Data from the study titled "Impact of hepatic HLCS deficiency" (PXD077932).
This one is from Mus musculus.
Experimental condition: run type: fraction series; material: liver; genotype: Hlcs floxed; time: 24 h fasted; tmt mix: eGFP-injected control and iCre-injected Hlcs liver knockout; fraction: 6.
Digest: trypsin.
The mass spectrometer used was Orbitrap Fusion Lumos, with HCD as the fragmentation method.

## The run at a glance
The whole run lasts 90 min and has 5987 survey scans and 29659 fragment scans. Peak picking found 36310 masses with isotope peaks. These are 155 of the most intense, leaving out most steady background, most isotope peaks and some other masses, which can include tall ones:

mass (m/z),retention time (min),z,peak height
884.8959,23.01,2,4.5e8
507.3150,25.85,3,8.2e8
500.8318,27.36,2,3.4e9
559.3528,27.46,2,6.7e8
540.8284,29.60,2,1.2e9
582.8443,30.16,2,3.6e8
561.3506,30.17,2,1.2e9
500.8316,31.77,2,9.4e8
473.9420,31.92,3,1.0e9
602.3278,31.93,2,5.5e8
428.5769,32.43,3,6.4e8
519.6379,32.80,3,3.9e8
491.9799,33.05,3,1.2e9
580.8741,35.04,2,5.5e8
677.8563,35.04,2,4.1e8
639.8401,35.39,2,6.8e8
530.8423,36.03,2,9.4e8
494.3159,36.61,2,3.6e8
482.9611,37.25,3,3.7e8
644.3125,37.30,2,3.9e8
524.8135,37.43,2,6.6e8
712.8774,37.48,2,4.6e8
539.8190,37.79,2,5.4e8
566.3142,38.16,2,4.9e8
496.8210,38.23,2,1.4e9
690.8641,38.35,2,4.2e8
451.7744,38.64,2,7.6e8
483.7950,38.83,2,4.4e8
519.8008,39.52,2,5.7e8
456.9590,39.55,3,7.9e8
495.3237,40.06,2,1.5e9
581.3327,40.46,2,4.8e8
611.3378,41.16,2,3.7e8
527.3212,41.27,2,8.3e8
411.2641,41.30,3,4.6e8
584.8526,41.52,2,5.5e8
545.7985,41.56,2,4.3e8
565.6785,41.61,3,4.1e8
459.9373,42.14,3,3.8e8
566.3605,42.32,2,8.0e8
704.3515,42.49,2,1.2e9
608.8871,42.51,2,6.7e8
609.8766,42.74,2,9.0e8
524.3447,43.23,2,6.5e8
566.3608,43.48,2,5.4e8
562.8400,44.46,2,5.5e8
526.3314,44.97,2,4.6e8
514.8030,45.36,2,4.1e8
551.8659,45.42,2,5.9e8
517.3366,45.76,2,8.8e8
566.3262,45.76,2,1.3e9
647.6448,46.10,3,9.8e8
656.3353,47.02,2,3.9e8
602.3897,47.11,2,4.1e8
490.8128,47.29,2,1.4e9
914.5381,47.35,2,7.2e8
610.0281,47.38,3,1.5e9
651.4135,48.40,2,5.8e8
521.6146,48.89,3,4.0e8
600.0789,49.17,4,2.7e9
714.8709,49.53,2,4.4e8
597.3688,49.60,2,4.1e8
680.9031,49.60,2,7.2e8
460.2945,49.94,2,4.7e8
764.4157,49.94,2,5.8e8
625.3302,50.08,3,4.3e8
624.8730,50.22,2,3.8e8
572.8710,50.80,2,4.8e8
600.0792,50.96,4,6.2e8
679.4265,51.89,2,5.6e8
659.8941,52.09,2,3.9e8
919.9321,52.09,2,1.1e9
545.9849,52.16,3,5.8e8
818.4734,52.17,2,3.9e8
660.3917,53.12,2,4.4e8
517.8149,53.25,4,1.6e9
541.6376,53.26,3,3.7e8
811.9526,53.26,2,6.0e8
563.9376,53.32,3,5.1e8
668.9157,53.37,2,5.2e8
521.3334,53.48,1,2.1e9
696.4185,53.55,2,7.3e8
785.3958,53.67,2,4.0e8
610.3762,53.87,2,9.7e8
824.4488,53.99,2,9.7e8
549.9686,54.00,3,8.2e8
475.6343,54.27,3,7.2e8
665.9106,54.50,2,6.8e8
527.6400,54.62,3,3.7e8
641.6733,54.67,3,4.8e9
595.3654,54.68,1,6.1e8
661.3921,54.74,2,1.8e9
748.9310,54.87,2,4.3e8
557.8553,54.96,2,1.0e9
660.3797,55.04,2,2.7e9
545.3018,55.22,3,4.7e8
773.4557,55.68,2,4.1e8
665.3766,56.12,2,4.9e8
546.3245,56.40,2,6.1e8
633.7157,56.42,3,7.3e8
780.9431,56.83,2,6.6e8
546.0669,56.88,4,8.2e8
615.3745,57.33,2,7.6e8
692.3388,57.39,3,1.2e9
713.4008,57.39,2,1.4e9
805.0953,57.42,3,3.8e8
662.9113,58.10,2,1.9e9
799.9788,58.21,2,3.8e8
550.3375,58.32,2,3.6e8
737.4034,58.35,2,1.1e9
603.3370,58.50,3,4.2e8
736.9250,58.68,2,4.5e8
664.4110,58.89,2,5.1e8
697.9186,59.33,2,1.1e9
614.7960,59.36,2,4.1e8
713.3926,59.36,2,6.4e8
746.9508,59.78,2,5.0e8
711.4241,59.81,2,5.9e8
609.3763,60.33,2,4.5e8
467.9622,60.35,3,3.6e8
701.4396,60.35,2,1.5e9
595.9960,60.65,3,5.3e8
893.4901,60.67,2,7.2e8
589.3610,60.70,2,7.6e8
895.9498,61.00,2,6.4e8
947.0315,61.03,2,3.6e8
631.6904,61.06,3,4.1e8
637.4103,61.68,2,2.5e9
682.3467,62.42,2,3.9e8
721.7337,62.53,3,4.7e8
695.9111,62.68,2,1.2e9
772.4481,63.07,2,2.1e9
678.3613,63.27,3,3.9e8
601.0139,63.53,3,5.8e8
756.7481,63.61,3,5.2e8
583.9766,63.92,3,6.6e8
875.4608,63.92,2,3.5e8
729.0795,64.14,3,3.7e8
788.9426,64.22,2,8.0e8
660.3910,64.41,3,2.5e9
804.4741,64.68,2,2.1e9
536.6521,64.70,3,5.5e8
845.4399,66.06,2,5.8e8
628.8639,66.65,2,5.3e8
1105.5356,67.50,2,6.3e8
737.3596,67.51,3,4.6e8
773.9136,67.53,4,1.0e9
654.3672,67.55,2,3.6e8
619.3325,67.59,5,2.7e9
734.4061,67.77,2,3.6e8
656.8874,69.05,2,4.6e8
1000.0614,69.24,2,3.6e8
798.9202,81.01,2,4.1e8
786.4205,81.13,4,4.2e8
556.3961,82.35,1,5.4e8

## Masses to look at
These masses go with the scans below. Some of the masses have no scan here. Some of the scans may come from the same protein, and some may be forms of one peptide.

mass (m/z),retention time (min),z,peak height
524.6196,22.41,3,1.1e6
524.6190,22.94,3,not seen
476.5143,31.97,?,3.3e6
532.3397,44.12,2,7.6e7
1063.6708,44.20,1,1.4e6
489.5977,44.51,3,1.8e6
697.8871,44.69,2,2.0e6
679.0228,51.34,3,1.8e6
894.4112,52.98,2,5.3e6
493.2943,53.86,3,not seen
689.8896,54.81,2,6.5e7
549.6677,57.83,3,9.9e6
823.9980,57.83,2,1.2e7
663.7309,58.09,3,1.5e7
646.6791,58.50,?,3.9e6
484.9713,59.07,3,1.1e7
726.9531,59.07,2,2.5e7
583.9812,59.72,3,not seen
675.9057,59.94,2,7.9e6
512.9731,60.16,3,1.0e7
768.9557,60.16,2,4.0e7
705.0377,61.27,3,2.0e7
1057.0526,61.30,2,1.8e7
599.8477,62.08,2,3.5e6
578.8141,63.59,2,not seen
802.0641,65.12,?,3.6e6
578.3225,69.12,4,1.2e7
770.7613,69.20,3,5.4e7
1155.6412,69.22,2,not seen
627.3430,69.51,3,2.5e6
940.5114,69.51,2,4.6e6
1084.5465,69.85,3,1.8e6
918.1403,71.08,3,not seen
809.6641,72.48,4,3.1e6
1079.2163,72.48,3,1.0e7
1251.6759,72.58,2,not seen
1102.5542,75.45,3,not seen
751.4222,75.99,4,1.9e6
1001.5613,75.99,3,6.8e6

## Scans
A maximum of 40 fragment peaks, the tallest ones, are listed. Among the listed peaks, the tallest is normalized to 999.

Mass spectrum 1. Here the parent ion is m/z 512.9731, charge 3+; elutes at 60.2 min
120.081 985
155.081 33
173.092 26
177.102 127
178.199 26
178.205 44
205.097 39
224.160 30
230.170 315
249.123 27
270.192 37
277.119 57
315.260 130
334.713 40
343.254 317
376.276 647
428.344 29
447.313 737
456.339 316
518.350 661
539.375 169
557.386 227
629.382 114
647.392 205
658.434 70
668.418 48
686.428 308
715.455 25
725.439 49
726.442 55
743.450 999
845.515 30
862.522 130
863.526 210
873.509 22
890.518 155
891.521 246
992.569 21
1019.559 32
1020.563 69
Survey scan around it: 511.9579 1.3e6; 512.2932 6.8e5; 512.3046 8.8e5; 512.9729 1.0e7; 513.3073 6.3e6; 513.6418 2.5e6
Fragment assignments:
376.276 → y1 +K[+229.1629]
447.313 → y2 +A
224.160 → y2 2+
518.350 → y3 +A
647.392 → y4 +E
343.254 → b1 +[+229.1629]-I
456.339 → b2 +I
557.386 → b3 +T
686.428 → b4 +E
743.450 → b5 +G
890.518 → b6 +F
1019.559 → b7 +E
629.382 → y4-H2O
539.375 → b3-H2O
668.418 → b4-H2O
725.439 → b5-H2O
315.260 → a1
428.344 → a2
658.434 → a4
715.455 → a5
862.522 → a6
177.102 → GF-CO internal
205.097 → GF internal
249.123 → FE-CO internal
277.119 → FE internal
120.081 → imm(F)
230.170 → intact tag
Suggested sequence: [+229.1629]-IITEGFEAAK[+229.1629] (prob. 0.99)

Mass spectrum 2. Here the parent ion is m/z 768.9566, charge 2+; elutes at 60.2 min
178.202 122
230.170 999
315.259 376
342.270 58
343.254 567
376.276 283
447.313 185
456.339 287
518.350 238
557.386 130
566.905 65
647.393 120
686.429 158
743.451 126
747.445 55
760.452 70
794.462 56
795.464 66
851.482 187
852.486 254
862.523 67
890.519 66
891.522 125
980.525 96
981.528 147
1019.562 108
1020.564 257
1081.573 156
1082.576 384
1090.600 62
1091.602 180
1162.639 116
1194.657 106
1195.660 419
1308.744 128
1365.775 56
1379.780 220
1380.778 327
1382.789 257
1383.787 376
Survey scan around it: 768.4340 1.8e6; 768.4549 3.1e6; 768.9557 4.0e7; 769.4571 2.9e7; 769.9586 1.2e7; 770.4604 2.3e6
Same neutral mass as scan 1, in a different charge state and at about the same time. The peaks in common include scan 1's b4, b5, b6, b7, y1, y2, y3 and y4.
Fragment assignments:
376.276 → y1 +K[+229.1629]
447.313 → y2 +A
518.350 → y3 +A
647.393 → y4 +E
794.462 → y5 +F
851.482 → y6 +G
980.525 → y7 +E
1081.573 → y8 +T
1194.657 → y9 +I
343.254 → b1 +[+229.1629]-I
456.339 → b2 +I
557.386 → b3 +T
686.429 → b4 +E
743.451 → b5 +G
890.519 → b6 +F
1019.562 → b7 +E
1090.600 → b8 +A
315.259 → a1
862.523 → a6
230.170 → intact tag
Suggested sequence: [+229.1629]-IITEGFEAAK[+229.1629] (prob. 0.99)

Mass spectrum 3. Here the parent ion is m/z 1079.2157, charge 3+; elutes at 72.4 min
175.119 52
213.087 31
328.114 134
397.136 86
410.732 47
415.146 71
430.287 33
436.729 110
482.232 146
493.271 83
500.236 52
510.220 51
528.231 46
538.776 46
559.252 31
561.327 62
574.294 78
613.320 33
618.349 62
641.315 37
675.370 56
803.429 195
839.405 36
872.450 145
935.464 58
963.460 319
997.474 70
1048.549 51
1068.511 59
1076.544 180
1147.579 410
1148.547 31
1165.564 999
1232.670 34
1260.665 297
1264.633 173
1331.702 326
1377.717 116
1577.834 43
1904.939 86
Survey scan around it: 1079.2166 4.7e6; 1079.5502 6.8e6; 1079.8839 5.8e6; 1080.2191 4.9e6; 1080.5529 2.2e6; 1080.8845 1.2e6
Fragment assignments:
175.119 → y1 +R
839.405 → y6
997.474 → y8 +GT
1068.511 → y9 +A
1165.564 → y10 +P
1264.633 → y11 +V
1377.717 → y12 +L
1577.834 → y14 +SL
1904.939 → y17 +PDD
430.287 → b2 +[+229.1629]-VT
561.327 → b3 +M
618.349 → b4 +G
675.370 → b5 +G
803.429 → b6 +Q
963.460 → b7 +C[+57.0215]
1076.544 → b8 +I
1147.579 → b9 +A
1260.665 → b10 +L
1331.702 → b11 +A
1148.547 → y10-NH3
935.464 → a7
1048.549 → a8
1232.670 → a10
213.087 → PD internal
328.114 → PDD internal
415.146 → PDDS internal
528.231 → PDDSL internal
641.315 → PDDSLL internal
Suggested sequence: [+229.1629]-VTMGGQC[+57.0215]IALAPDDSLLVPAGTSYVWER (prob. 0.99)

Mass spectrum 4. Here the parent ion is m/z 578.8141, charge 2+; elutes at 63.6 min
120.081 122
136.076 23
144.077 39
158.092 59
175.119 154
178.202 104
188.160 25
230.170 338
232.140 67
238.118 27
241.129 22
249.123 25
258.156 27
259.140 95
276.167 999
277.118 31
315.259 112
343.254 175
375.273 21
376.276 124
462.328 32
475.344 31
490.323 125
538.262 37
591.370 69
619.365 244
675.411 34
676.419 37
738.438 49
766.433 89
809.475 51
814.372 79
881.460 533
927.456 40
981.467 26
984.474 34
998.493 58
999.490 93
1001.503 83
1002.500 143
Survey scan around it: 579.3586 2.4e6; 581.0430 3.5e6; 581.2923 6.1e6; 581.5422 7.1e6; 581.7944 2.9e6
Fragment assignments:
175.119 → y1 +R
276.167 → y2 +T
538.262 → y4 +FD
814.372 → y6 +FE
343.254 → b1 +[+229.1629]-L
490.323 → b2 +F
619.365 → b3 +E
766.433 → b4 +F
881.460 → b5 +D
158.092 → y1-NH3
258.156 → y2-H2O
259.140 → y2-NH3
315.259 → a1
462.328 → a2
591.370 → a3
738.438 → a4
249.123 → FE-CO internal
277.118 → FE internal
120.081 → imm(F)
230.170 → intact tag
Suggested sequence: [+229.1629]-LFEFDTR (prob. 0.99)

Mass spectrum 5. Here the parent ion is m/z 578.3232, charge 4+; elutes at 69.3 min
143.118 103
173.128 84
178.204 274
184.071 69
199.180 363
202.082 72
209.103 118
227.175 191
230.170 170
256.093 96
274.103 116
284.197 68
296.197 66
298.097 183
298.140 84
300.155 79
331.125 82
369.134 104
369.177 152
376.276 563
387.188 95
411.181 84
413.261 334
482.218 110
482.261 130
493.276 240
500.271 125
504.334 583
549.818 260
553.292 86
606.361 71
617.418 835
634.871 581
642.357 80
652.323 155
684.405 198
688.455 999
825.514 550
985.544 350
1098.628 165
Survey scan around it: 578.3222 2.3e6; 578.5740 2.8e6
Fragment assignments:
376.276 → y1 +K[+229.1629]
504.334 → y2 +Q
617.418 → y3 +L
688.455 → y4 +A
825.514 → y5 +H
413.261 → y5 2+
985.544 → y6 +C[+57.0215]
493.276 → y6 2+
1098.628 → y7 +L
549.818 → y7 2+
606.361 → y8 2+ +I
634.871 → y9 2+ +G
684.405 → y10 2+ +V
227.175 → b2 +IL
500.271 → b5 +ADS
482.261 → b5-H2O
199.180 → a2
184.071 → NS-H2O internal
202.082 → NS internal
209.103 → HA internal
256.093 → ADS-H2O internal
274.103 → ADS internal
284.197 → GIL internal
298.097 → C[+57.0215]H internal
300.155 → LAD internal
331.125 → NSE internal
369.134 → C[+57.0215]HA internal
387.188 → LADS internal
411.181 → LC[+57.0215]H internal
482.218 → LC[+57.0215]HA internal
230.170 → intact tag
Suggested sequence: ILADSINSEVGILC[+57.0215]HALQK[+229.1629] (prob. 0.99)

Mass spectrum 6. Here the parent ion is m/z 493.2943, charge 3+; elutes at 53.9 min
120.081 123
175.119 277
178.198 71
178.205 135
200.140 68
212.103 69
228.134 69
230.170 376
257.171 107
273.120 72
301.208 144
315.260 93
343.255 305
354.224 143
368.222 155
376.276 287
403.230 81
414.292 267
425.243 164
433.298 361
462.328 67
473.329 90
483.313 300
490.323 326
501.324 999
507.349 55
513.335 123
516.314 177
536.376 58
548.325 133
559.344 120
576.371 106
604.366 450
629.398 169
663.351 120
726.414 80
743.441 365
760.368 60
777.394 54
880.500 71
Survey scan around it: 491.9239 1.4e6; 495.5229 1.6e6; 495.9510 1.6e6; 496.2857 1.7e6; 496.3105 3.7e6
Fragment assignments:
175.119 → y1 +R
403.230 → y3 +LD
516.314 → y4 +L
629.398 → y5 +I
743.441 → y6 +N
880.500 → y7 +H
301.208 → b1 +[+229.1629]-A
414.292 → b2 +L
501.324 → b3 +S
368.222 → b5 2+ +PH
425.243 → b6 2+ +N
273.120 → y2-NH3
726.414 → y6-NH3
483.313 → b3-H2O
473.329 → a3
200.140 → NI-CO internal
228.134 → NI internal
230.170 → intact tag
Suggested sequence: [+229.1629]-ALSPHNILLDR (prob. 0.99)

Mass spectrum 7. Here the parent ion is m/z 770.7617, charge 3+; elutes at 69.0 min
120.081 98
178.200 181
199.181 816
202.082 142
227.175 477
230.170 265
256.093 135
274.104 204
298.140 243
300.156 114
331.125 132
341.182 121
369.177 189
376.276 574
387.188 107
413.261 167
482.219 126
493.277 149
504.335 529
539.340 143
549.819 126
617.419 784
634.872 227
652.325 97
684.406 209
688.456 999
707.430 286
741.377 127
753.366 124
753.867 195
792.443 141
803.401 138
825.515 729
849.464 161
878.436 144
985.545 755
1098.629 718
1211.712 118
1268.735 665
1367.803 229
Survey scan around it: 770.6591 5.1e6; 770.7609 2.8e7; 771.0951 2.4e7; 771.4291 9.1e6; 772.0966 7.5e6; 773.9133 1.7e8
The same neutral mass as scan 5, in a different charge state and at about the same time. Recurring here: scan 5's y5, y5 2+, y6, y6 2+, y7, y7 2+, y9 2+ and y10 2+.
Fragment assignments:
376.276 → y1 +K[+229.1629]
504.335 → y2 +Q
617.419 → y3 +L
688.456 → y4 +A
825.515 → y5 +H
413.261 → y5 2+
985.545 → y6 +C[+57.0215]
493.277 → y6 2+
1098.629 → y7 +L
549.819 → y7 2+
1211.712 → y8 +I
1268.735 → y9 +G
634.872 → y9 2+
1367.803 → y10 +V
684.406 → y10 2+
792.443 → y12 2+ +SE
849.464 → y13 2+ +N
227.175 → b2 +IL
803.401 → b15-NH3 2+
199.181 → a2
202.082 → NS internal
256.093 → ADS-H2O internal
274.104 → ADS internal
300.156 → LAD internal
331.125 → NSE internal
387.188 → LADS internal
482.219 → LC[+57.0215]HA internal
230.170 → intact tag
Suggested sequence: ILADSINSEVGILC[+57.0215]HALQK[+229.1629] (prob. 0.99)

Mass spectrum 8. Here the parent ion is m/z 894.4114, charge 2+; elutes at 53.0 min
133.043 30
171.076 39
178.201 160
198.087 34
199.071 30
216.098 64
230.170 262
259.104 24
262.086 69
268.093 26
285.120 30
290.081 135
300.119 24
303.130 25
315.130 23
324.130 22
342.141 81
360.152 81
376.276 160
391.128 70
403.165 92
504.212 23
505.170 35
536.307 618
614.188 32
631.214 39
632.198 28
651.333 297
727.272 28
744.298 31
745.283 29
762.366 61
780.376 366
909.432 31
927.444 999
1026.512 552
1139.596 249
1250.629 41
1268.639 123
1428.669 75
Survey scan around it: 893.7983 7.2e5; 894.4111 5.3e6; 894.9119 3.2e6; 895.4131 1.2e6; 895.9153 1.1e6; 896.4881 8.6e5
Fragment assignments:
376.276 → y1 +K[+229.1629]
536.307 → y2 +C[+57.0215]
651.333 → y3 +D
780.376 → y4 +E
927.444 → y5 +F
1026.512 → y6 +V
1139.596 → y7 +L
1268.639 → y8 +E
1428.669 → y9 +C[+57.0215]
259.104 → b3 +GSN
360.152 → b4 +T
762.366 → y4-H2O
909.432 → y5-H2O
1250.629 → y8-H2O
342.141 → b4-H2O
631.214 → b6-H2O
632.198 → b6-NH3
744.298 → b7-H2O
745.283 → b7-NH3
198.087 → NT-H2O internal
216.098 → NT internal
262.086 → TC[+57.0215] internal
285.120 → SNT-H2O internal
290.081 → C[+57.0215]E internal
303.130 → SNT internal
391.128 → TC[+57.0215]E internal
403.165 → C[+57.0215]EL internal
504.212 → TC[+57.0215]EL internal
505.170 → NTC[+57.0215]E internal
133.043 → imm(C(cam))
230.170 → intact tag
Suggested sequence: GSNTC[+57.0215]ELVFEDC[+57.0215]K[+229.1629] (prob. 0.99)

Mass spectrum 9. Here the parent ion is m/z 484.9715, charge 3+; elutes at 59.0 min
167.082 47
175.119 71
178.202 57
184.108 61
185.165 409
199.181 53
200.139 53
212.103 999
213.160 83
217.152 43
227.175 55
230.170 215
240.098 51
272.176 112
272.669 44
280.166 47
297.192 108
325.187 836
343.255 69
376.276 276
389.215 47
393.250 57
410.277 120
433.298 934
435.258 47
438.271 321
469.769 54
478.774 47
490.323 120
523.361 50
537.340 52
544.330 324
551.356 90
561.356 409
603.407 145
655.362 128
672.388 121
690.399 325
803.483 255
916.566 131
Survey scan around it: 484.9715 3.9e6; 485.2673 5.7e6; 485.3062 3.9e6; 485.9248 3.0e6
Fragment assignments:
376.276 → y1 +K[+229.1629]
433.298 → y2 +G
217.152 → y2 2+
561.356 → y3 +Q
690.399 → y4 +E
803.483 → y5 +L
916.566 → y6 +L
213.160 → b2 +IV
537.340 → b5 +PNI
544.330 → y3-NH3
272.669 → y3-NH3 2+
672.388 → y4-H2O
185.165 → a2
184.108 → PN-CO internal
199.181 → IL-CO internal
212.103 → PN internal
227.175 → IL internal
325.187 → PNI internal
438.271 → PNIL internal
551.356 → PNILL internal
230.170 → intact tag
Suggested sequence: IVPNILLEQGK[+229.1629] (prob. 0.99)

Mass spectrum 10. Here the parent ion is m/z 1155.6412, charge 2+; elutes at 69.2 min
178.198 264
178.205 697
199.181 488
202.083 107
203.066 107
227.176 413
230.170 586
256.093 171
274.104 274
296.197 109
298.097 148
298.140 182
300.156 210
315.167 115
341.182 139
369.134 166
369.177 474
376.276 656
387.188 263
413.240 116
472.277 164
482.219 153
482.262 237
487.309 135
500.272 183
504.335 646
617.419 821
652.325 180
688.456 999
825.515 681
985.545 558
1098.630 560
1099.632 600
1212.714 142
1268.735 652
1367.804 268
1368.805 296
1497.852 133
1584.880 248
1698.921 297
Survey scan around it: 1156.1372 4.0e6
Same neutral mass as scan 5, at another charge and at about the same time. The peaks in common include that scan's b5, y1, y2, y3, y4, y5, y6 and y7.
Fragment assignments:
376.276 → y1 +K[+229.1629]
504.335 → y2 +Q
617.419 → y3 +L
688.456 → y4 +A
825.515 → y5 +H
985.545 → y6 +C[+57.0215]
1098.630 → y7 +L
1268.735 → y9 +GI
1367.804 → y10 +V
227.176 → b2 +IL
413.240 → b4 +AD
500.272 → b5 +S
487.309 → y2-NH3
482.262 → b5-H2O
199.181 → a2
472.277 → a5
202.083 → NS internal
203.066 → DS internal
256.093 → ADS-H2O internal
274.104 → ADS internal
298.097 → C[+57.0215]H internal
300.156 → LAD internal
315.167 → SIN internal
369.134 → C[+57.0215]HA internal
387.188 → LADS internal
482.219 → LC[+57.0215]HA internal
230.170 → intact tag
1099.632 → y7 isotope
1368.805 → y10 isotope
Suggested sequence: ILADSINSEVGILC[+57.0215]HALQK[+229.1629] (prob. 0.99)

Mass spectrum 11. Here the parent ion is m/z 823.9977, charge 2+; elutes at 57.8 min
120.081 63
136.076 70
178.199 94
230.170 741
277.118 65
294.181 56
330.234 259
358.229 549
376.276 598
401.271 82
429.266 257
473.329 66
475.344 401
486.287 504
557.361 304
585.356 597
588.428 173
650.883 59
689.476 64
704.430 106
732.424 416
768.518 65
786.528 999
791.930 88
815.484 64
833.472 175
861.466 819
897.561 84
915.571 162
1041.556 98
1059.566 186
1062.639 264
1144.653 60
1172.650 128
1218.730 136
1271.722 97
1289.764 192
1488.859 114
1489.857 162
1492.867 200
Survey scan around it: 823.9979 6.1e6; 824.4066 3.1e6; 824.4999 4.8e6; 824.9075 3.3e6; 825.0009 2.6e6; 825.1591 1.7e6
Fragment assignments:
376.276 → y1 +K[+229.1629]
475.344 → y2 +V
588.428 → y3 +I
689.476 → y4 +T
786.528 → y5 +P
915.571 → y6 +E
1062.639 → y7 +F
1218.730 → y9 +GV
1289.764 → y10 +A
358.229 → b1 +[+229.1629]-Q
429.266 → b2 +A
486.287 → b3 +G
585.356 → b4 +V
732.424 → b5 +F
861.466 → b6 +E
1059.566 → b8 +PT
1172.650 → b9 +I
1271.722 → b10 +V
768.518 → y5-H2O
897.561 → y6-H2O
1041.556 → b8-H2O
330.234 → a1
401.271 → a2
557.361 → a4
704.430 → a5
833.472 → a6
1144.653 → a9
815.484 → prec-NH3 2+
277.118 → FE internal
120.081 → imm(F)
230.170 → intact tag
Suggested sequence: [+229.1629]-QAGVFEPTIVK[+229.1629] (prob. 0.99)

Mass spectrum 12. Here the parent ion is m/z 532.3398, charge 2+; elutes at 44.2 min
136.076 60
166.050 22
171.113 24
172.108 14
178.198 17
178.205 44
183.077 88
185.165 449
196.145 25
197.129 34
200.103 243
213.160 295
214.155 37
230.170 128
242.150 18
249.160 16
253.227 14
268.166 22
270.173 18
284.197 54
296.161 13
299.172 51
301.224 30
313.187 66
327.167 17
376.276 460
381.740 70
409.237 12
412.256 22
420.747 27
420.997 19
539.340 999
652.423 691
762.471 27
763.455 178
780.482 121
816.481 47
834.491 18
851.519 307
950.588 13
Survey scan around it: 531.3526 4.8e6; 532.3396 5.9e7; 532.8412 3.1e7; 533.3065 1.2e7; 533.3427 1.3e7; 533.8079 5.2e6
Fragment assignments:
376.276 → y1 +K[+229.1629]
539.340 → y2 +Y
652.423 → y3 +L
780.482 → y4 +Q
851.519 → y5 +A
950.588 → y6 +V
213.160 → b2 +LV
284.197 → b3 +A
412.256 → b4 +Q
762.471 → y4-H2O
763.455 → y4-NH3
834.491 → y5-NH3
185.165 → a2
171.113 → VA internal
172.108 → AQ-CO internal
200.103 → AQ internal
214.155 → QL-CO internal
242.150 → QL internal
299.172 → VAQ internal
313.187 → AQL internal
136.076 → imm(Y)
230.170 → intact tag
Suggested sequence: LVAQLYK[+229.1629] (prob. 0.99)

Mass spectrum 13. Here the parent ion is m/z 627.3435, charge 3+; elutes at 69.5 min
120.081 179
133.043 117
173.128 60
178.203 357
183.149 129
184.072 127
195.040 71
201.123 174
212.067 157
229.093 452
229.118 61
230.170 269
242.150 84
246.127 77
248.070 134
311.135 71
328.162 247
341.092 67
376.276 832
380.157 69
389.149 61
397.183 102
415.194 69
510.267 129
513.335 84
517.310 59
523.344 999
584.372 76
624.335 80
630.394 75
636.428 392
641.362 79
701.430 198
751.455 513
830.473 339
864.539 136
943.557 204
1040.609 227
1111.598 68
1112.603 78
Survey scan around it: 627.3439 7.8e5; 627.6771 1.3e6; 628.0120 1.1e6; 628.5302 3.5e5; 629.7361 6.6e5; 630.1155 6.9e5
Fragment assignments:
376.276 → y1 +K[+229.1629]
523.344 → y2 +F
636.428 → y3 +L
751.455 → y4 +D
864.539 → y5 +I
1111.598 → y7 +SC[+57.0215]
229.093 → b2 +NN
328.162 → b3 +V
415.194 → b4 +S
641.362 → b6 +LL
212.067 → b2-NH3
311.135 → b3-NH3
397.183 → b4-H2O
510.267 → b5-H2O
624.335 → b6-NH3
173.128 → SL-CO internal
201.123 → SL internal
229.118 → ID internal
242.150 → LQ internal
248.070 → SC[+57.0215] internal
389.149 → C[+57.0215]ID internal
120.081 → imm(F)
133.043 → imm(C(cam))
230.170 → intact tag
1112.603 → y7 isotope
Suggested sequence: NNVSLLQSC[+57.0215]IDLFK[+229.1629] (prob. 0.99)

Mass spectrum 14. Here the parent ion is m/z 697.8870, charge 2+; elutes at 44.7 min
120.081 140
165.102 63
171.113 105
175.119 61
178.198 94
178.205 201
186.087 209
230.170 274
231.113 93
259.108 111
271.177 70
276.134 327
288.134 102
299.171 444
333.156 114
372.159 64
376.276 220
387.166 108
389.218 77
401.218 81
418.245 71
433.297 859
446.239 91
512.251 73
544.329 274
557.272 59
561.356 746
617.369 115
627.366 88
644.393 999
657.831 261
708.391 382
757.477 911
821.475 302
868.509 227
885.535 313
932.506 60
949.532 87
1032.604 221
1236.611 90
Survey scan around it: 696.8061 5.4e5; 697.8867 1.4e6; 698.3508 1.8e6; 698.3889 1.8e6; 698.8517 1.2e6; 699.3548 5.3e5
Fragment assignments:
376.276 → y1 +K[+229.1629]
433.297 → y2 +G
561.356 → y3 +Q
708.391 → y4 +M[+15.9949]
821.475 → y5 +L
949.532 → y6 +Q
171.113 → b2 +IG
299.171 → b3 +Q
446.239 → b4 +F
544.329 → y3-NH3
644.393 → y4-CH4SO
757.477 → y5-CH4SO
885.535 → y6-CH4SO
932.506 → y6-NH3
1032.604 → y7-CH4SO
557.272 → b5-NH3
271.177 → a3
418.245 → a4
186.087 → GQ internal
276.134 → QF internal
333.156 → GQF internal
389.218 → FQL internal
120.081 → imm(F)
230.170 → intact tag
Suggested sequence: IGQFQLM[+15.9949]QGK[+229.1629] (prob. 0.99)

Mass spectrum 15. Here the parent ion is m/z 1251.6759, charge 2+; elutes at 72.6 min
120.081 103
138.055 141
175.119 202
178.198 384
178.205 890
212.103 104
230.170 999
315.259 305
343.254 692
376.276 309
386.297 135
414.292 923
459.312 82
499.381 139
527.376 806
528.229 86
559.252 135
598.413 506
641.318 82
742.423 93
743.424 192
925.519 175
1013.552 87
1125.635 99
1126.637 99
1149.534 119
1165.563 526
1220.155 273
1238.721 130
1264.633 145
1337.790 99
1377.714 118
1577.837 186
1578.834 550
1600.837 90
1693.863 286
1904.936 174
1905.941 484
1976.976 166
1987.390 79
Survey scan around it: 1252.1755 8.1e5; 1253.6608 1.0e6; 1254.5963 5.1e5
Relative to scan 3, the neutral mass is about 733.29 Da lighter. The peaks in common include that scan's y1, y10, y11, y12, y14 and y17. Shifted by that mass: scan 3's b8 to 343.254 (b1 here), b9 to 414.292 (b2 here), b10 to 527.376 (b3 here), b11 to 598.413 (b4 here).
Fragment assignments:
175.119 → y1 +R
1165.563 → y10
1264.633 → y11 +V
1377.714 → y12 +L
1577.837 → y14 +SL
1904.936 → y17 +PDD
343.254 → b1 +[+229.1629]-I
414.292 → b2 +A
527.376 → b3 +L
598.413 → b4 +A
925.519 → b7 +PDD
1125.635 → b9 +SL
1238.721 → b10 +L
1337.790 → b11 +V
315.259 → a1
386.297 → a2
499.381 → a3
528.229 → PDDSL internal
641.318 → PDDSLL internal
230.170 → intact tag
1126.637 → b9 isotope
Suggested sequence: [+229.1629]-IALAPDDSLLVPAGTSYVWER (prob. 0.90)

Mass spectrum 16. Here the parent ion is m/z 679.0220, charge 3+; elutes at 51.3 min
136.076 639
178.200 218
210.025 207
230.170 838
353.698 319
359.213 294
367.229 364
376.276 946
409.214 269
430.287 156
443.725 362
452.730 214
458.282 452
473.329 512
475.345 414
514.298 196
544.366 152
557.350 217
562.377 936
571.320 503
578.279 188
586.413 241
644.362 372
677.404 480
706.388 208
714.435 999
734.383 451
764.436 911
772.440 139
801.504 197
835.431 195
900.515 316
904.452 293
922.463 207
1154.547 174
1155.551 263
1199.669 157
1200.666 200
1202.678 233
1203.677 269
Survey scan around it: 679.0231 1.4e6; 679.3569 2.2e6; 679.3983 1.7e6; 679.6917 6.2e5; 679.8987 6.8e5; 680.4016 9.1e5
Fragment assignments:
376.276 → y1 +K[+229.1629]
475.345 → y2 +V
562.377 → y3 +S
677.404 → y4 +N[+0.9840]
764.436 → y5 +S
367.229 → b1 +[+229.1629]-H
514.298 → b2 +F
571.320 → b3 +G
734.383 → b4 +Y
835.431 → b5 +T
922.463 → b6 +S
544.366 → y3-H2O
409.214 → b5-H2O 2+
904.452 → b6-H2O
452.730 → b6-H2O 2+
1154.547 → b8-H2O
706.388 → a4
136.076 → imm(Y)
230.170 → intact tag
Suggested sequence: [+229.1629]-HFGYTSYSVSN[+0.9840]SVK[+229.1629] (prob. 0.99)

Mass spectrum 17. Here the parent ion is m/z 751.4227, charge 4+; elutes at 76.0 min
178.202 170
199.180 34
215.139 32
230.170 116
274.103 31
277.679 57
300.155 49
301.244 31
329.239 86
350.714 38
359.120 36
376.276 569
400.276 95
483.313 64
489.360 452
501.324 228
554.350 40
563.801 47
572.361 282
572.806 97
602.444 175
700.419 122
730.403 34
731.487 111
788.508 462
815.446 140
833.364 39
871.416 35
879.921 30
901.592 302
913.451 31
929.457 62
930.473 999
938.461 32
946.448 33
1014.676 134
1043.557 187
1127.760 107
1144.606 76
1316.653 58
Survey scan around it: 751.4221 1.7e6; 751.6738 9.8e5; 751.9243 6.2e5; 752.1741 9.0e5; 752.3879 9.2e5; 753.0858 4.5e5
Fragment assignments:
376.276 → y1 +K[+229.1629]
489.360 → y2 +L
602.444 → y3 +L
731.487 → y4 +E
788.508 → y5 +G
901.592 → y6 +I
1014.676 → y7 +I
1127.760 → y8 +L
329.239 → b1 +[+229.1629]-V
400.276 → b2 +A
501.324 → b3 +T
572.361 → b4 +A
700.419 → b5 +Q
815.446 → b6 +D
930.473 → b7 +D
1043.557 → b8 +I
1144.606 → b9 +T
1316.653 → b11 +GD
483.313 → b3-H2O
554.350 → b4-H2O
913.451 → b7-NH3
301.244 → a1
215.139 → IT internal
274.103 → TGD internal
300.155 → IGE internal
359.120 → QDD internal
230.170 → intact tag
Suggested sequence: [+229.1629]-VATAQDDITGDGTTSNVLIIGELLK[+229.1629] (prob. 0.99)

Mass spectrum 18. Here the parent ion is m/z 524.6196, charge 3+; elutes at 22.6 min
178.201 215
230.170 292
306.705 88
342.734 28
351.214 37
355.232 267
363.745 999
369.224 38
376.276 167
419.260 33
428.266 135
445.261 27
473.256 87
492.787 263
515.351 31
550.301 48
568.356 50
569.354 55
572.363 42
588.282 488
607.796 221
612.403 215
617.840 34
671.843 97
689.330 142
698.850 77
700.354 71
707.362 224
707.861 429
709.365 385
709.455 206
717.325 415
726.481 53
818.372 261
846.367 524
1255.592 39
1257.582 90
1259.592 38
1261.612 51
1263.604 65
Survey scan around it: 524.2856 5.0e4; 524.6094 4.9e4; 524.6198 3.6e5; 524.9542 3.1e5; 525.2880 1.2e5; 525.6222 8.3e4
Fragment assignments:
376.276 → y1 +K[+229.1629]
726.481 → y4 +PPR
363.745 → y4 2+
428.266 → y5 2+ +E
492.787 → y6 2+ +E
550.301 → y7 2+ +D
473.256 → b3 +[+229.1629]-GGE
588.282 → b4 +D
717.325 → b5 +E
846.367 → b6 +E
515.351 → y2-NH3
612.403 → y3-NH3
306.705 → y3-NH3 2+
709.455 → y4-NH3
355.232 → y4-NH3 2+
419.260 → y5-H2O 2+
445.261 → a3
689.330 → a5
818.372 → a6
351.214 → PPR internal
230.170 → intact tag
Suggested sequence: [+229.1629]-GGEDEEPPRK[+229.1629] (prob. 0.99)

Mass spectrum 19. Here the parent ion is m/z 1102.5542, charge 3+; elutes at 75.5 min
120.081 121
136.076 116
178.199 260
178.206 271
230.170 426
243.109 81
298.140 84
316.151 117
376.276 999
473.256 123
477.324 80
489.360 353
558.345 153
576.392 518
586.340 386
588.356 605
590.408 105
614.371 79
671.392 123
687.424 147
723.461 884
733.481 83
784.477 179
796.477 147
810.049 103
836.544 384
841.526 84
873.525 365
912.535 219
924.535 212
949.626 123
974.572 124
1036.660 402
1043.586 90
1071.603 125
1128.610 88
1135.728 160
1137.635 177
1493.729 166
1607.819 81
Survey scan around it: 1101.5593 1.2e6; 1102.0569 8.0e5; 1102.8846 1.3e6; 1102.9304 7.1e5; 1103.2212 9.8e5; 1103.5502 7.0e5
Fragment assignments:
376.276 → y1 +K[+229.1629]
489.360 → y2 +L
576.392 → y3 +S
723.461 → y4 +F
836.544 → y5 +I
949.626 → y6 +L
1036.660 → y7 +S
1135.728 → y8 +V
316.151 → b3 +LSD
298.140 → b3-H2O
243.109 → NQ internal
120.081 → imm(F)
136.076 → imm(Y)
230.170 → intact tag
Suggested sequence: LSDFGQETSYIEDNSNQNGAVSLIFSLK[+229.1629] (prob. 0.90)

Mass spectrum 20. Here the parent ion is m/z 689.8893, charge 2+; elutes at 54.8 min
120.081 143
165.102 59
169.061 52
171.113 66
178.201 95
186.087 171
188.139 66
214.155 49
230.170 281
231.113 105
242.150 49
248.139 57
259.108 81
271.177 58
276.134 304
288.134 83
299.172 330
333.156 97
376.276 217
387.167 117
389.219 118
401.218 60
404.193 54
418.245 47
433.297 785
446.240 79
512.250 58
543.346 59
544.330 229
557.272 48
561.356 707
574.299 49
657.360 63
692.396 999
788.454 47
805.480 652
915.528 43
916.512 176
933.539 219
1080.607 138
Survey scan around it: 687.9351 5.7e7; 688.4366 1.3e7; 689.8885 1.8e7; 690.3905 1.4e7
Relative to scan 14, this peptide measures about 16.00 Da lighter. Shared peaks include that scan's b2, b3, b4, y1, y2 and y3. Shifted by that mass: that scan's y4 to 692.396, y5 to 805.480, y6 to 933.539.
Fragment assignments:
376.276 → y1 +K[+229.1629]
433.297 → y2 +G
561.356 → y3 +Q
692.396 → y4 +M
805.480 → y5 +L
933.539 → y6 +Q
1080.607 → y7 +F
171.113 → b2 +IG
299.172 → b3 +Q
446.240 → b4 +F
574.299 → b5 +Q
543.346 → y3-H2O
544.330 → y3-NH3
788.454 → y5-NH3
916.512 → y6-NH3
557.272 → b5-NH3
271.177 → a3
418.245 → a4
186.087 → GQ internal
214.155 → QL-CO internal
242.150 → QL internal
248.139 → QF-CO internal
276.134 → QF internal
333.156 → GQF internal
389.219 → FQL internal
404.193 → QFQ internal
120.081 → imm(F)
230.170 → intact tag
Suggested sequence: IGQFQLMQGK[+229.1629] (prob. 0.99)

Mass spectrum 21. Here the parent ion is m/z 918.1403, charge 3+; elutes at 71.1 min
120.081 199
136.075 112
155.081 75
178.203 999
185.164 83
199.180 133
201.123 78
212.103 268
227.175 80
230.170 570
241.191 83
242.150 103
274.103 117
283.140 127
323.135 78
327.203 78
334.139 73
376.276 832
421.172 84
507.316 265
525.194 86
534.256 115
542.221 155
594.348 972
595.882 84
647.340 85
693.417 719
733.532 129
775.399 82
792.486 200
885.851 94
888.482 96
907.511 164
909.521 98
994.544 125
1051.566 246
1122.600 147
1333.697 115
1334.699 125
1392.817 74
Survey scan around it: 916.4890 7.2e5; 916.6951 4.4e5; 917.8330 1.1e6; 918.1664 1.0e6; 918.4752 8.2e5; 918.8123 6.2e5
Fragment assignments:
376.276 → y1 +K[+229.1629]
507.316 → y2 +M
594.348 → y3 +S
693.417 → y4 +V
792.486 → y5 +V
907.511 → y6 +D
994.544 → y7 +S
1051.566 → y8 +G
1122.600 → y9 +A
1333.697 → y11 +PN
227.175 → b2 +LI
647.340 → b6
888.482 → b9 +IGA
199.180 → a2
201.123 → IS internal
212.103 → PN internal
242.150 → IGA internal
274.103 → SGE internal
283.140 → PNA internal
334.139 → GEF internal
421.172 → SGEF internal
542.221 → PNAGSD internal
120.081 → imm(F)
230.170 → intact tag
1334.699 → y11 isotope
Suggested sequence: LISGEFIGALAMSEPNAGSDVVSMK[+229.1629] (prob. 0.99)

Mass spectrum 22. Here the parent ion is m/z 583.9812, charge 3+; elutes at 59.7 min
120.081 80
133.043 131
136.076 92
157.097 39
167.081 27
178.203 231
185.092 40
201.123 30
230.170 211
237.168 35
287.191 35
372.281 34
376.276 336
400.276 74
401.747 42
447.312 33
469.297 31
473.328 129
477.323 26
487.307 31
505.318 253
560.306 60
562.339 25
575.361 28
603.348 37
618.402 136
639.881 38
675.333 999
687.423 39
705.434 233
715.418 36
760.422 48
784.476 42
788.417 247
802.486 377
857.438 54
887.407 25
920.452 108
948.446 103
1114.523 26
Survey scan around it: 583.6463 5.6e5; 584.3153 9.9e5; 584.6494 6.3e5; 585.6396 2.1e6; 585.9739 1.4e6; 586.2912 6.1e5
Fragment assignments:
376.276 → y1 +K[+229.1629]
505.318 → y2 +E
618.402 → y3 +L
705.434 → y4 +S
802.486 → y5 +P
401.747 → y5 2+
287.191 → b1 +[+229.1629]-G
400.276 → b2 +L
560.306 → b3 +C[+57.0215]
675.333 → b4 +D
788.417 → b5 +L
948.446 → b6 +C[+57.0215]
487.307 → y2-H2O
687.423 → y4-H2O
784.476 → y5-H2O
1114.523 → b8-H2O
372.281 → a2
760.422 → a5
920.452 → a6
157.097 → PS-CO internal
167.081 → PS-H2O internal
185.092 → PS internal
201.123 → SL internal
133.043 → imm(C(cam))
230.170 → intact tag
Suggested sequence: [+229.1629]-GLC[+57.0215]DLC[+57.0215]PSLEK[+229.1629] (prob. 0.99)

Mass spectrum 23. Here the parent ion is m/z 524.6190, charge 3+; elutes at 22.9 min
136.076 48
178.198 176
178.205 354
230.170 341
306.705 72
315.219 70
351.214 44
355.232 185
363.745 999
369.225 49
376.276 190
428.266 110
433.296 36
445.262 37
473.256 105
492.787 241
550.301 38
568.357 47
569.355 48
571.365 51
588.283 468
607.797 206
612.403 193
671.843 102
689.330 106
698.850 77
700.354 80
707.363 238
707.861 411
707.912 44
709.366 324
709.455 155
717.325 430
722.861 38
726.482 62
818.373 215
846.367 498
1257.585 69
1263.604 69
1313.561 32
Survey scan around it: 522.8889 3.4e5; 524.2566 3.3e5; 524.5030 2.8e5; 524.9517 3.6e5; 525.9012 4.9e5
The same precursor as scan 18 and at about the same time. Shared peaks include that scan's b5, b6, y1, y4, y4 2+, y5 2+, y6 2+ and y7 2+.
Fragment assignments:
376.276 → y1 +K[+229.1629]
315.219 → y3 2+ +PR
726.482 → y4 +P
363.745 → y4 2+
428.266 → y5 2+ +E
492.787 → y6 2+ +E
550.301 → y7 2+ +D
473.256 → b3 +[+229.1629]-GGE
588.283 → b4 +D
717.325 → b5 +E
846.367 → b6 +E
612.403 → y3-NH3
306.705 → y3-NH3 2+
709.455 → y4-NH3
355.232 → y4-NH3 2+
445.262 → a3
689.330 → a5
818.373 → a6
351.214 → PPR internal
230.170 → intact tag
Suggested sequence: [+229.1629]-GGEDEEPPRK[+229.1629] (prob. 0.99)

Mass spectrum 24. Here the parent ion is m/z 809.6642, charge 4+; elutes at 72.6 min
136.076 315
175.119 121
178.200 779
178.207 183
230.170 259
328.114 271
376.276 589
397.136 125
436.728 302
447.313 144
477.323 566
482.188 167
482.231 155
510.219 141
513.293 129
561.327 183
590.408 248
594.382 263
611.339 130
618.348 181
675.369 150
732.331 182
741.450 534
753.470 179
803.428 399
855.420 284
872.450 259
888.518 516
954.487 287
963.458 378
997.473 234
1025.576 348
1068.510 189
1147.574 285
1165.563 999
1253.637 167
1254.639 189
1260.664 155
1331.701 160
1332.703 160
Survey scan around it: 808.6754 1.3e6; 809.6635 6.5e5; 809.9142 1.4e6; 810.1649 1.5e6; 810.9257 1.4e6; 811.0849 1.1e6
The same neutral mass as scan 3, in a different charge state and at about the same time. Shared peaks include that scan's b7, b9, b10, b11, y1, y8, y9 and y10.
Fragment assignments:
175.119 → y1 +R
997.473 → y8
1068.510 → y9 +A
1165.563 → y10 +P
561.327 → b3 +[+229.1629]-VTM
618.348 → b4 +G
675.369 → b5 +G
803.428 → b6 +Q
963.458 → b7 +C[+57.0215]
1147.574 → b9 +IA
1260.664 → b10 +L
1331.701 → b11 +A
328.114 → PDD internal
136.076 → imm(Y)
230.170 → intact tag
1332.703 → b11 isotope
Suggested sequence: [+229.1629]-VTMGGQC[+57.0215]IALAPDDSLLVPAGTSYVWER (prob. 0.90)

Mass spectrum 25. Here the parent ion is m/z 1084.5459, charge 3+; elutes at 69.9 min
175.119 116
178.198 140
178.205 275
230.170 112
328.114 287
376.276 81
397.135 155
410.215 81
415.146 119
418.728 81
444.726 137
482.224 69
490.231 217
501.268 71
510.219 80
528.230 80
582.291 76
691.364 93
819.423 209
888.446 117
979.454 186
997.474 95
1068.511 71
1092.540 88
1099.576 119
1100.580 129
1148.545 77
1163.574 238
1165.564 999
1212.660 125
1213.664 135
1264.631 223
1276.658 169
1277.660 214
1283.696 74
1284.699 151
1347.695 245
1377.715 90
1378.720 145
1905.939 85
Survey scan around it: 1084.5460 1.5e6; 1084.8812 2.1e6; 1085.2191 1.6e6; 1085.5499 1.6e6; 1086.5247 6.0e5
Against scan 24, the neutral mass is about 15.99 Da heavier. Recurring here: scan 24's y1, y8, y9 and y10. Shifted by that mass: that scan's b5 to 691.364, b6 to 819.423, b7 to 979.454, b9 to 1163.574, b10 to 1276.658.
Fragment assignments:
175.119 → y1 +R
997.474 → y8
1068.511 → y9 +A
1165.564 → y10 +P
1264.631 → y11 +V
1377.715 → y12 +L
691.364 → b5
819.423 → b6 +Q
979.454 → b7 +C[+57.0215]
1092.540 → b8 +I
1163.574 → b9 +A
1276.658 → b10 +L
1347.695 → b11 +A
1148.545 → y10-NH3
1099.576 → b9-CH4SO
1212.660 → b10-CH4SO
1283.696 → b11-CH4SO
328.114 → PDD internal
415.146 → PDDS internal
528.230 → PDDSL internal
230.170 → intact tag
1100.580 → b9-CH4SO isotope
1213.664 → b10-CH4SO isotope
1277.660 → b10 isotope
1378.720 → y12 isotope
Suggested sequence: [+229.1629]-VTM[+15.9949]GGQC[+57.0215]IALAPDDSLLVPAGTSYVWER (prob. 0.99)

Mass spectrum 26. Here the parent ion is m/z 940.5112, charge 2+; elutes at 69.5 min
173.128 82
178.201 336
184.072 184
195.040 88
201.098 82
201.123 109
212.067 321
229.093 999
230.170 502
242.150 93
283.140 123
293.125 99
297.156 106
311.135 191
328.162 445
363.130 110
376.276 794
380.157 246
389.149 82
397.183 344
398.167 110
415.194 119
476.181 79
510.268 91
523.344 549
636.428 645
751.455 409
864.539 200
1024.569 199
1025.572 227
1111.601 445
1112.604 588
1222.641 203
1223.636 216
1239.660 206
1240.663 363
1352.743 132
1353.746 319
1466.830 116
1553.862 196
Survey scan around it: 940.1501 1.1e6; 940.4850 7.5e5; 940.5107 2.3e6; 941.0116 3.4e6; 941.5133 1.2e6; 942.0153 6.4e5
Same neutral mass as scan 13, in a different charge state and at about the same time. Shared peaks include scan 13's b3, b4, y1, y2, y3, y4, y5 and y7.
Fragment assignments:
376.276 → y1 +K[+229.1629]
523.344 → y2 +F
636.428 → y3 +L
751.455 → y4 +D
864.539 → y5 +I
1024.569 → y6 +C[+57.0215]
1111.601 → y7 +S
1239.660 → y8 +Q
1352.743 → y9 +L
229.093 → b2 +NN
328.162 → b3 +V
415.194 → b4 +S
1222.641 → y8-NH3
212.067 → b2-NH3
311.135 → b3-NH3
397.183 → b4-H2O
398.167 → b4-NH3
510.268 → b5-H2O
201.098 → a2
173.128 → SL-CO internal
201.123 → SL internal
242.150 → LQ internal
389.149 → C[+57.0215]ID internal
476.181 → SC[+57.0215]ID internal
230.170 → intact tag
1025.572 → y6 isotope
1112.604 → y7 isotope
1223.636 → y8-NH3 isotope
Suggested sequence: NNVSLLQSC[+57.0215]IDLFK[+229.1629] (prob. 0.99)

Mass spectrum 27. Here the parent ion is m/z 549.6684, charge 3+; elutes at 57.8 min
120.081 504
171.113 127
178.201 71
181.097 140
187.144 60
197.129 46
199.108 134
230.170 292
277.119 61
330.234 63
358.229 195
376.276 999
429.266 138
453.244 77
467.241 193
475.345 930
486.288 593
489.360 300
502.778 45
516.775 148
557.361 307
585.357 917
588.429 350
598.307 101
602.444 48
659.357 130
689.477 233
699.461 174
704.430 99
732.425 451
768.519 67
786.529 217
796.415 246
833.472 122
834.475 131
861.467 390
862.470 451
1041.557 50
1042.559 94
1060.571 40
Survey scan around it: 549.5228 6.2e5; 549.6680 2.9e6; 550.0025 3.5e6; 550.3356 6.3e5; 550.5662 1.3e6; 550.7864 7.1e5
Same neutral mass as scan 11, at another charge and at about the same time. Recurring here: scan 11's b4, b5, b6, y1, y2, y3, y4 and y5.
Fragment assignments:
376.276 → y1 +K[+229.1629]
475.345 → y2 +V
588.429 → y3 +I
689.477 → y4 +T
786.529 → y5 +P
358.229 → b1 +[+229.1629]-Q
429.266 → b2 +A
486.288 → b3 +G
585.357 → b4 +V
732.425 → b5 +F
861.467 → b6 +E
768.519 → y5-H2O
1041.557 → b8-H2O
330.234 → a1
557.361 → a4
704.430 → a5
833.472 → a6
171.113 → PT-CO internal
181.097 → PT-H2O internal
199.108 → PT internal
277.119 → FE internal
120.081 → imm(F)
230.170 → intact tag
834.475 → a6 isotope
Suggested sequence: [+229.1629]-QAGVFEPTIVK[+229.1629] (prob. 0.99)

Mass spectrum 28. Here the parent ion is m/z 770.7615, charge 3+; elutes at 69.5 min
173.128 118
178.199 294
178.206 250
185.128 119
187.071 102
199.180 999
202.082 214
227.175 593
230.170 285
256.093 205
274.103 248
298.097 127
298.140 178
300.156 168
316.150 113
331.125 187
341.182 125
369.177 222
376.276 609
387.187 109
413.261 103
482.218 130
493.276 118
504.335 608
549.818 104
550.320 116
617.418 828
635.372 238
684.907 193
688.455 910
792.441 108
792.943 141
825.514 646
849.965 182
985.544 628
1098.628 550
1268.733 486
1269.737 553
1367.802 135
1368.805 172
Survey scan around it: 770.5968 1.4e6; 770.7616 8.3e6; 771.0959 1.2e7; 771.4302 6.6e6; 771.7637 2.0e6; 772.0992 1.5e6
Same precursor as scan 7. The peaks in common include scan 7's y5 2+, y6, y6 2+, y7, y7 2+, y9, y10 and y12 2+.
Fragment assignments:
376.276 → y1 +K[+229.1629]
504.335 → y2 +Q
617.418 → y3 +L
688.455 → y4 +A
825.514 → y5 +H
413.261 → y5 2+
985.544 → y6 +C[+57.0215]
493.276 → y6 2+
1098.628 → y7 +L
549.818 → y7 2+
1268.733 → y9 +GI
1367.802 → y10 +V
792.441 → y12 2+ +SE
227.175 → b2 +IL
199.180 → a2
185.128 → LA internal
187.071 → AD internal
202.082 → NS internal
256.093 → ADS-H2O internal
274.103 → ADS internal
298.097 → C[+57.0215]H internal
298.140 → DSI-H2O internal
300.156 → LAD internal
316.150 → DSI internal
331.125 → NSE internal
387.187 → LADS internal
482.218 → LC[+57.0215]HA internal
230.170 → intact tag
550.320 → y7 2+ isotope
792.943 → y12 2+ isotope
1269.737 → y9 isotope
1368.805 → y10 isotope
Suggested sequence: ILADSINSEVGILC[+57.0215]HALQK[+229.1629] (prob. 0.99)

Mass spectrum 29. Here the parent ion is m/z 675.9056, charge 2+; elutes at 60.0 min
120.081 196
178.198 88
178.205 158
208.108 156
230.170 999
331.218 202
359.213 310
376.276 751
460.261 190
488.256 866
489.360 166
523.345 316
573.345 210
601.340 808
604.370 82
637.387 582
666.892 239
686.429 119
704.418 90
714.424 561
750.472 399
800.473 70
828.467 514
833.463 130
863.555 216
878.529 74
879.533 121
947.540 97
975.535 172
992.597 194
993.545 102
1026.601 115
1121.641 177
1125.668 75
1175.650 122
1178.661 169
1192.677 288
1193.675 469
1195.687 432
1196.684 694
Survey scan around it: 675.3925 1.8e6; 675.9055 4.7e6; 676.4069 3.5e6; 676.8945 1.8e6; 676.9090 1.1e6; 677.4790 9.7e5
Fragment assignments:
376.276 → y1 +K[+229.1629]
523.345 → y2 +F
637.387 → y3 +N
750.472 → y4 +I
863.555 → y5 +L
992.597 → y6 +E
359.213 → b1 +[+229.1629]-E
488.256 → b2 +E
601.340 → b3 +L
714.424 → b4 +I
828.467 → b5 +N
975.535 → b6 +F
331.218 → a1
460.261 → a2
573.345 → a3
686.429 → a4
800.473 → a5
947.540 → a6
120.081 → imm(F)
230.170 → intact tag
Suggested sequence: [+229.1629]-EELINFK[+229.1629] (prob. 0.99)

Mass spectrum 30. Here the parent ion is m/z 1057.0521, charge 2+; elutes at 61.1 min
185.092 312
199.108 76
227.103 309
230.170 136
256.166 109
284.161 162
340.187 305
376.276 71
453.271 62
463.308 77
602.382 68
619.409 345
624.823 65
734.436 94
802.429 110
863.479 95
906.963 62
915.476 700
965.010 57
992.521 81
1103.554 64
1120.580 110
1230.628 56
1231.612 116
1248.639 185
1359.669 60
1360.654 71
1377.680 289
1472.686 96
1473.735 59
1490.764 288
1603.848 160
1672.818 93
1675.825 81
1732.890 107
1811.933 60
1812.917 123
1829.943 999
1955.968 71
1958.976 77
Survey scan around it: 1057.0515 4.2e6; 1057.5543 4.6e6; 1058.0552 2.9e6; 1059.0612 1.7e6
Fragment assignments:
376.276 → y1 +K[+229.1629]
463.308 → y2 +S
619.409 → y3 +R
734.436 → y4 +D
863.479 → y5 +E
992.521 → y6 +E
1120.580 → y7 +Q
1248.639 → y8 +Q
624.823 → y8 2+
1377.680 → y9 +E
1490.764 → y10 +L
1603.848 → y11 +L
802.429 → y11 2+
1732.890 → y12 +E
1829.943 → y13 +P
915.476 → y13 2+
965.010 → y14 2+ +V
185.092 → b2 +[+42.0106]-AA
284.161 → b3 +V
602.382 → y3-NH3
1230.628 → y8-H2O
1231.612 → y8-NH3
1359.669 → y9-H2O
1360.654 → y9-NH3
1473.735 → y10-NH3
1811.933 → y13-H2O
1812.917 → y13-NH3
906.963 → y13-NH3 2+
256.166 → a3
199.108 → PE-CO internal
227.103 → PE internal
340.187 → PEL internal
453.271 → PELL internal
230.170 → intact tag
Suggested sequence: [+42.0106]-AAVPELLEQQEEDRSK[+229.1629] (prob. 0.99)

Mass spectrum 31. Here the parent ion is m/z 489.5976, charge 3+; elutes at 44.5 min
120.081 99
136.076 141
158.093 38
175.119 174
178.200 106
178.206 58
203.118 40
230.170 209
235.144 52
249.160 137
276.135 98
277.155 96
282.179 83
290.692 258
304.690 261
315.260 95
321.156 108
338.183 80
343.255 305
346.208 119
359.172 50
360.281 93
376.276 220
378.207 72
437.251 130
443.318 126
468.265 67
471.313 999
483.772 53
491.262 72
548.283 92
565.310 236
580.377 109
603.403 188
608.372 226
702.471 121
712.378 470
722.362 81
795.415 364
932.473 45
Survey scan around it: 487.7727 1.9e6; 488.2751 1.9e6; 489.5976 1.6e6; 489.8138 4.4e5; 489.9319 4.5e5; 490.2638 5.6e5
Fragment assignments:
175.119 → y1 +R
338.183 → y2 +Y
437.251 → y3 +V
565.310 → y4 +Q
712.378 → y5 +F
343.255 → b1 +[+229.1629]-L
471.313 → b2 +Q
608.372 → b3 +H
304.690 → b3 2+
378.207 → b4 2+ +M[+15.9949]
158.093 → y1-NH3
321.156 → y2-NH3
548.283 → y4-NH3
795.415 → y6-CH4SO
932.473 → y7-CH4SO
315.260 → a1
443.318 → a2
580.377 → a3
468.265 → prec-CH4SO 3+
276.135 → FQ internal
120.081 → imm(F)
136.076 → imm(Y)
230.170 → intact tag
Suggested sequence: [+229.1629]-LQHM[+15.9949]FQVYR (prob. 0.99)

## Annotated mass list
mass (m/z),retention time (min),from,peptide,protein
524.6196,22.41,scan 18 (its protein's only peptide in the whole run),[+229.1629]-GGEDEEPPRK[+229.1629],Pus1 (rests on one peptide)
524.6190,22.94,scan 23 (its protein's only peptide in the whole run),[+229.1629]-GGEDEEPPRK[+229.1629],Pus1 (rests on one peptide)
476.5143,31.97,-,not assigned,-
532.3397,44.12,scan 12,LVAQLYK[+229.1629],Cs
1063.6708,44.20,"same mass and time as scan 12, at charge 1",LVAQLYK[+229.1629],Cs
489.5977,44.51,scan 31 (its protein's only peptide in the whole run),[+229.1629]-LQHM[+15.9949]FQVYR,Cd1d1 (or a close relative) (rests on one peptide)
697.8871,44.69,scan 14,IGQFQLM[+15.9949]QGK[+229.1629],Ivd
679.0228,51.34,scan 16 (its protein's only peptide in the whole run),[+229.1629]-HFGYTSYSVSN[+0.9840]SVK[+229.1629],Ctsb (rests on one peptide)
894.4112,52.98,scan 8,GSNTC[+57.0215]ELVFEDC[+57.0215]K[+229.1629],Ivd
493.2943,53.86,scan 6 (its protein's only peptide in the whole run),[+229.1629]-ALSPHNILLDR,Tbck (rests on one peptide)
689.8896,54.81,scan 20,IGQFQLMQGK[+229.1629],Ivd
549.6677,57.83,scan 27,[+229.1629]-QAGVFEPTIVK[+229.1629],Tcp1
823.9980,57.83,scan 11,[+229.1629]-QAGVFEPTIVK[+229.1629],Tcp1
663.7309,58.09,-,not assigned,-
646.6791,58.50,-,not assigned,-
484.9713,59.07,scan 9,IVPNILLEQGK[+229.1629],Cs
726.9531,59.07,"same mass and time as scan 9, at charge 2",IVPNILLEQGK[+229.1629],Cs
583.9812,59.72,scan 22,[+229.1629]-GLC[+57.0215]DLC[+57.0215]PSLEK[+229.1629],Wdr45
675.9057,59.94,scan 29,[+229.1629]-EELINFK[+229.1629],Snx5
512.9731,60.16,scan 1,[+229.1629]-IITEGFEAAK[+229.1629],Cct6a
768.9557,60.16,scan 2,[+229.1629]-IITEGFEAAK[+229.1629],Cct6a
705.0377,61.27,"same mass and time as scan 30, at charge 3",[+42.0106]-AAVPELLEQQEEDRSK[+229.1629],Snx5
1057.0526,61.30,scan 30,[+42.0106]-AAVPELLEQQEEDRSK[+229.1629],Snx5
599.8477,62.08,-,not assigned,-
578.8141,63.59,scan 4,[+229.1629]-LFEFDTR,Wdr45
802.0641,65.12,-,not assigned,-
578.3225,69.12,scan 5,ILADSINSEVGILC[+57.0215]HALQK[+229.1629],Pah
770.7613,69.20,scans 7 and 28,ILADSINSEVGILC[+57.0215]HALQK[+229.1629],Pah
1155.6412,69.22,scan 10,ILADSINSEVGILC[+57.0215]HALQK[+229.1629],Pah
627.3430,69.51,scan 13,NNVSLLQSC[+57.0215]IDLFK[+229.1629],Snx5
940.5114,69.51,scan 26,NNVSLLQSC[+57.0215]IDLFK[+229.1629],Snx5
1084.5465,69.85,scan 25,[+229.1629]-VTM[+15.9949]GGQC[+57.0215]IALAPDDSLLVPAGTSYVWER,Haao
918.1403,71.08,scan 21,LISGEFIGALAMSEPNAGSDVVSMK[+229.1629],Ivd
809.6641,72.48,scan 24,[+229.1629]-VTMGGQC[+57.0215]IALAPDDSLLVPAGTSYVWER,Haao
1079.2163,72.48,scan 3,[+229.1629]-VTMGGQC[+57.0215]IALAPDDSLLVPAGTSYVWER,Haao
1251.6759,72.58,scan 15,[+229.1629]-IALAPDDSLLVPAGTSYVWER,Haao
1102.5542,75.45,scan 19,LSDFGQETSYIEDNSNQNGAVSLIFSLK[+229.1629],Pah
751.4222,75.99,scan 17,[+229.1629]-VATAQDDITGDGTTSNVLIIGELLK[+229.1629],Cct6a
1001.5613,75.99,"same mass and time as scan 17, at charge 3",[+229.1629]-VATAQDDITGDGTTSNVLIIGELLK[+229.1629],Cct6a

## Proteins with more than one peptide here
- Scans 1, 2 and 17: 2 peptides of T-complex protein 1 subunit zeta (Cct6a, P80317). These scans cover residues 80-104 and 118-127 of its 531 residues.
- Scans 3, 15, 24 and 25: 2 peptides of 3-hydroxyanthranilate 3,4-dioxygenase (Haao, Q78JT3). These scans cover residues 239-266 of its 286 residues.
- Scans 4 and 22: 2 peptides of WD repeat domain phosphoinositide-interacting protein 4 (Wdr45, Q91VM3). These scans cover residues 135-141 and 146-156 of its 360 residues.
- Scans 5, 7, 10, 19 and 28: 2 peptides of Phenylalanine-4-hydroxylase (Pah, P16331). These scans cover residues 15-42 and 432-450 of its 453 residues.
- Scans 8, 14, 20 and 21: 3 peptides of Isovaleryl-CoA dehydrogenase, mitochondrial (Ivd, Q9JHI5). These scans cover residues 154-178, 248-260 and 317-326 of its 424 residues.
- Scans 9 and 12: 2 peptides of Citrate synthase, mitochondrial (Cs, Q9CZU6). These scans cover residues 376-393 of its 464 residues.
- Scans 13, 26, 29 and 30: 3 peptides of Sorting nexin-5 (Snx5, Q9D8U8). These scans cover residues 2-17, 359-365 and 389-402 of its 404 residues.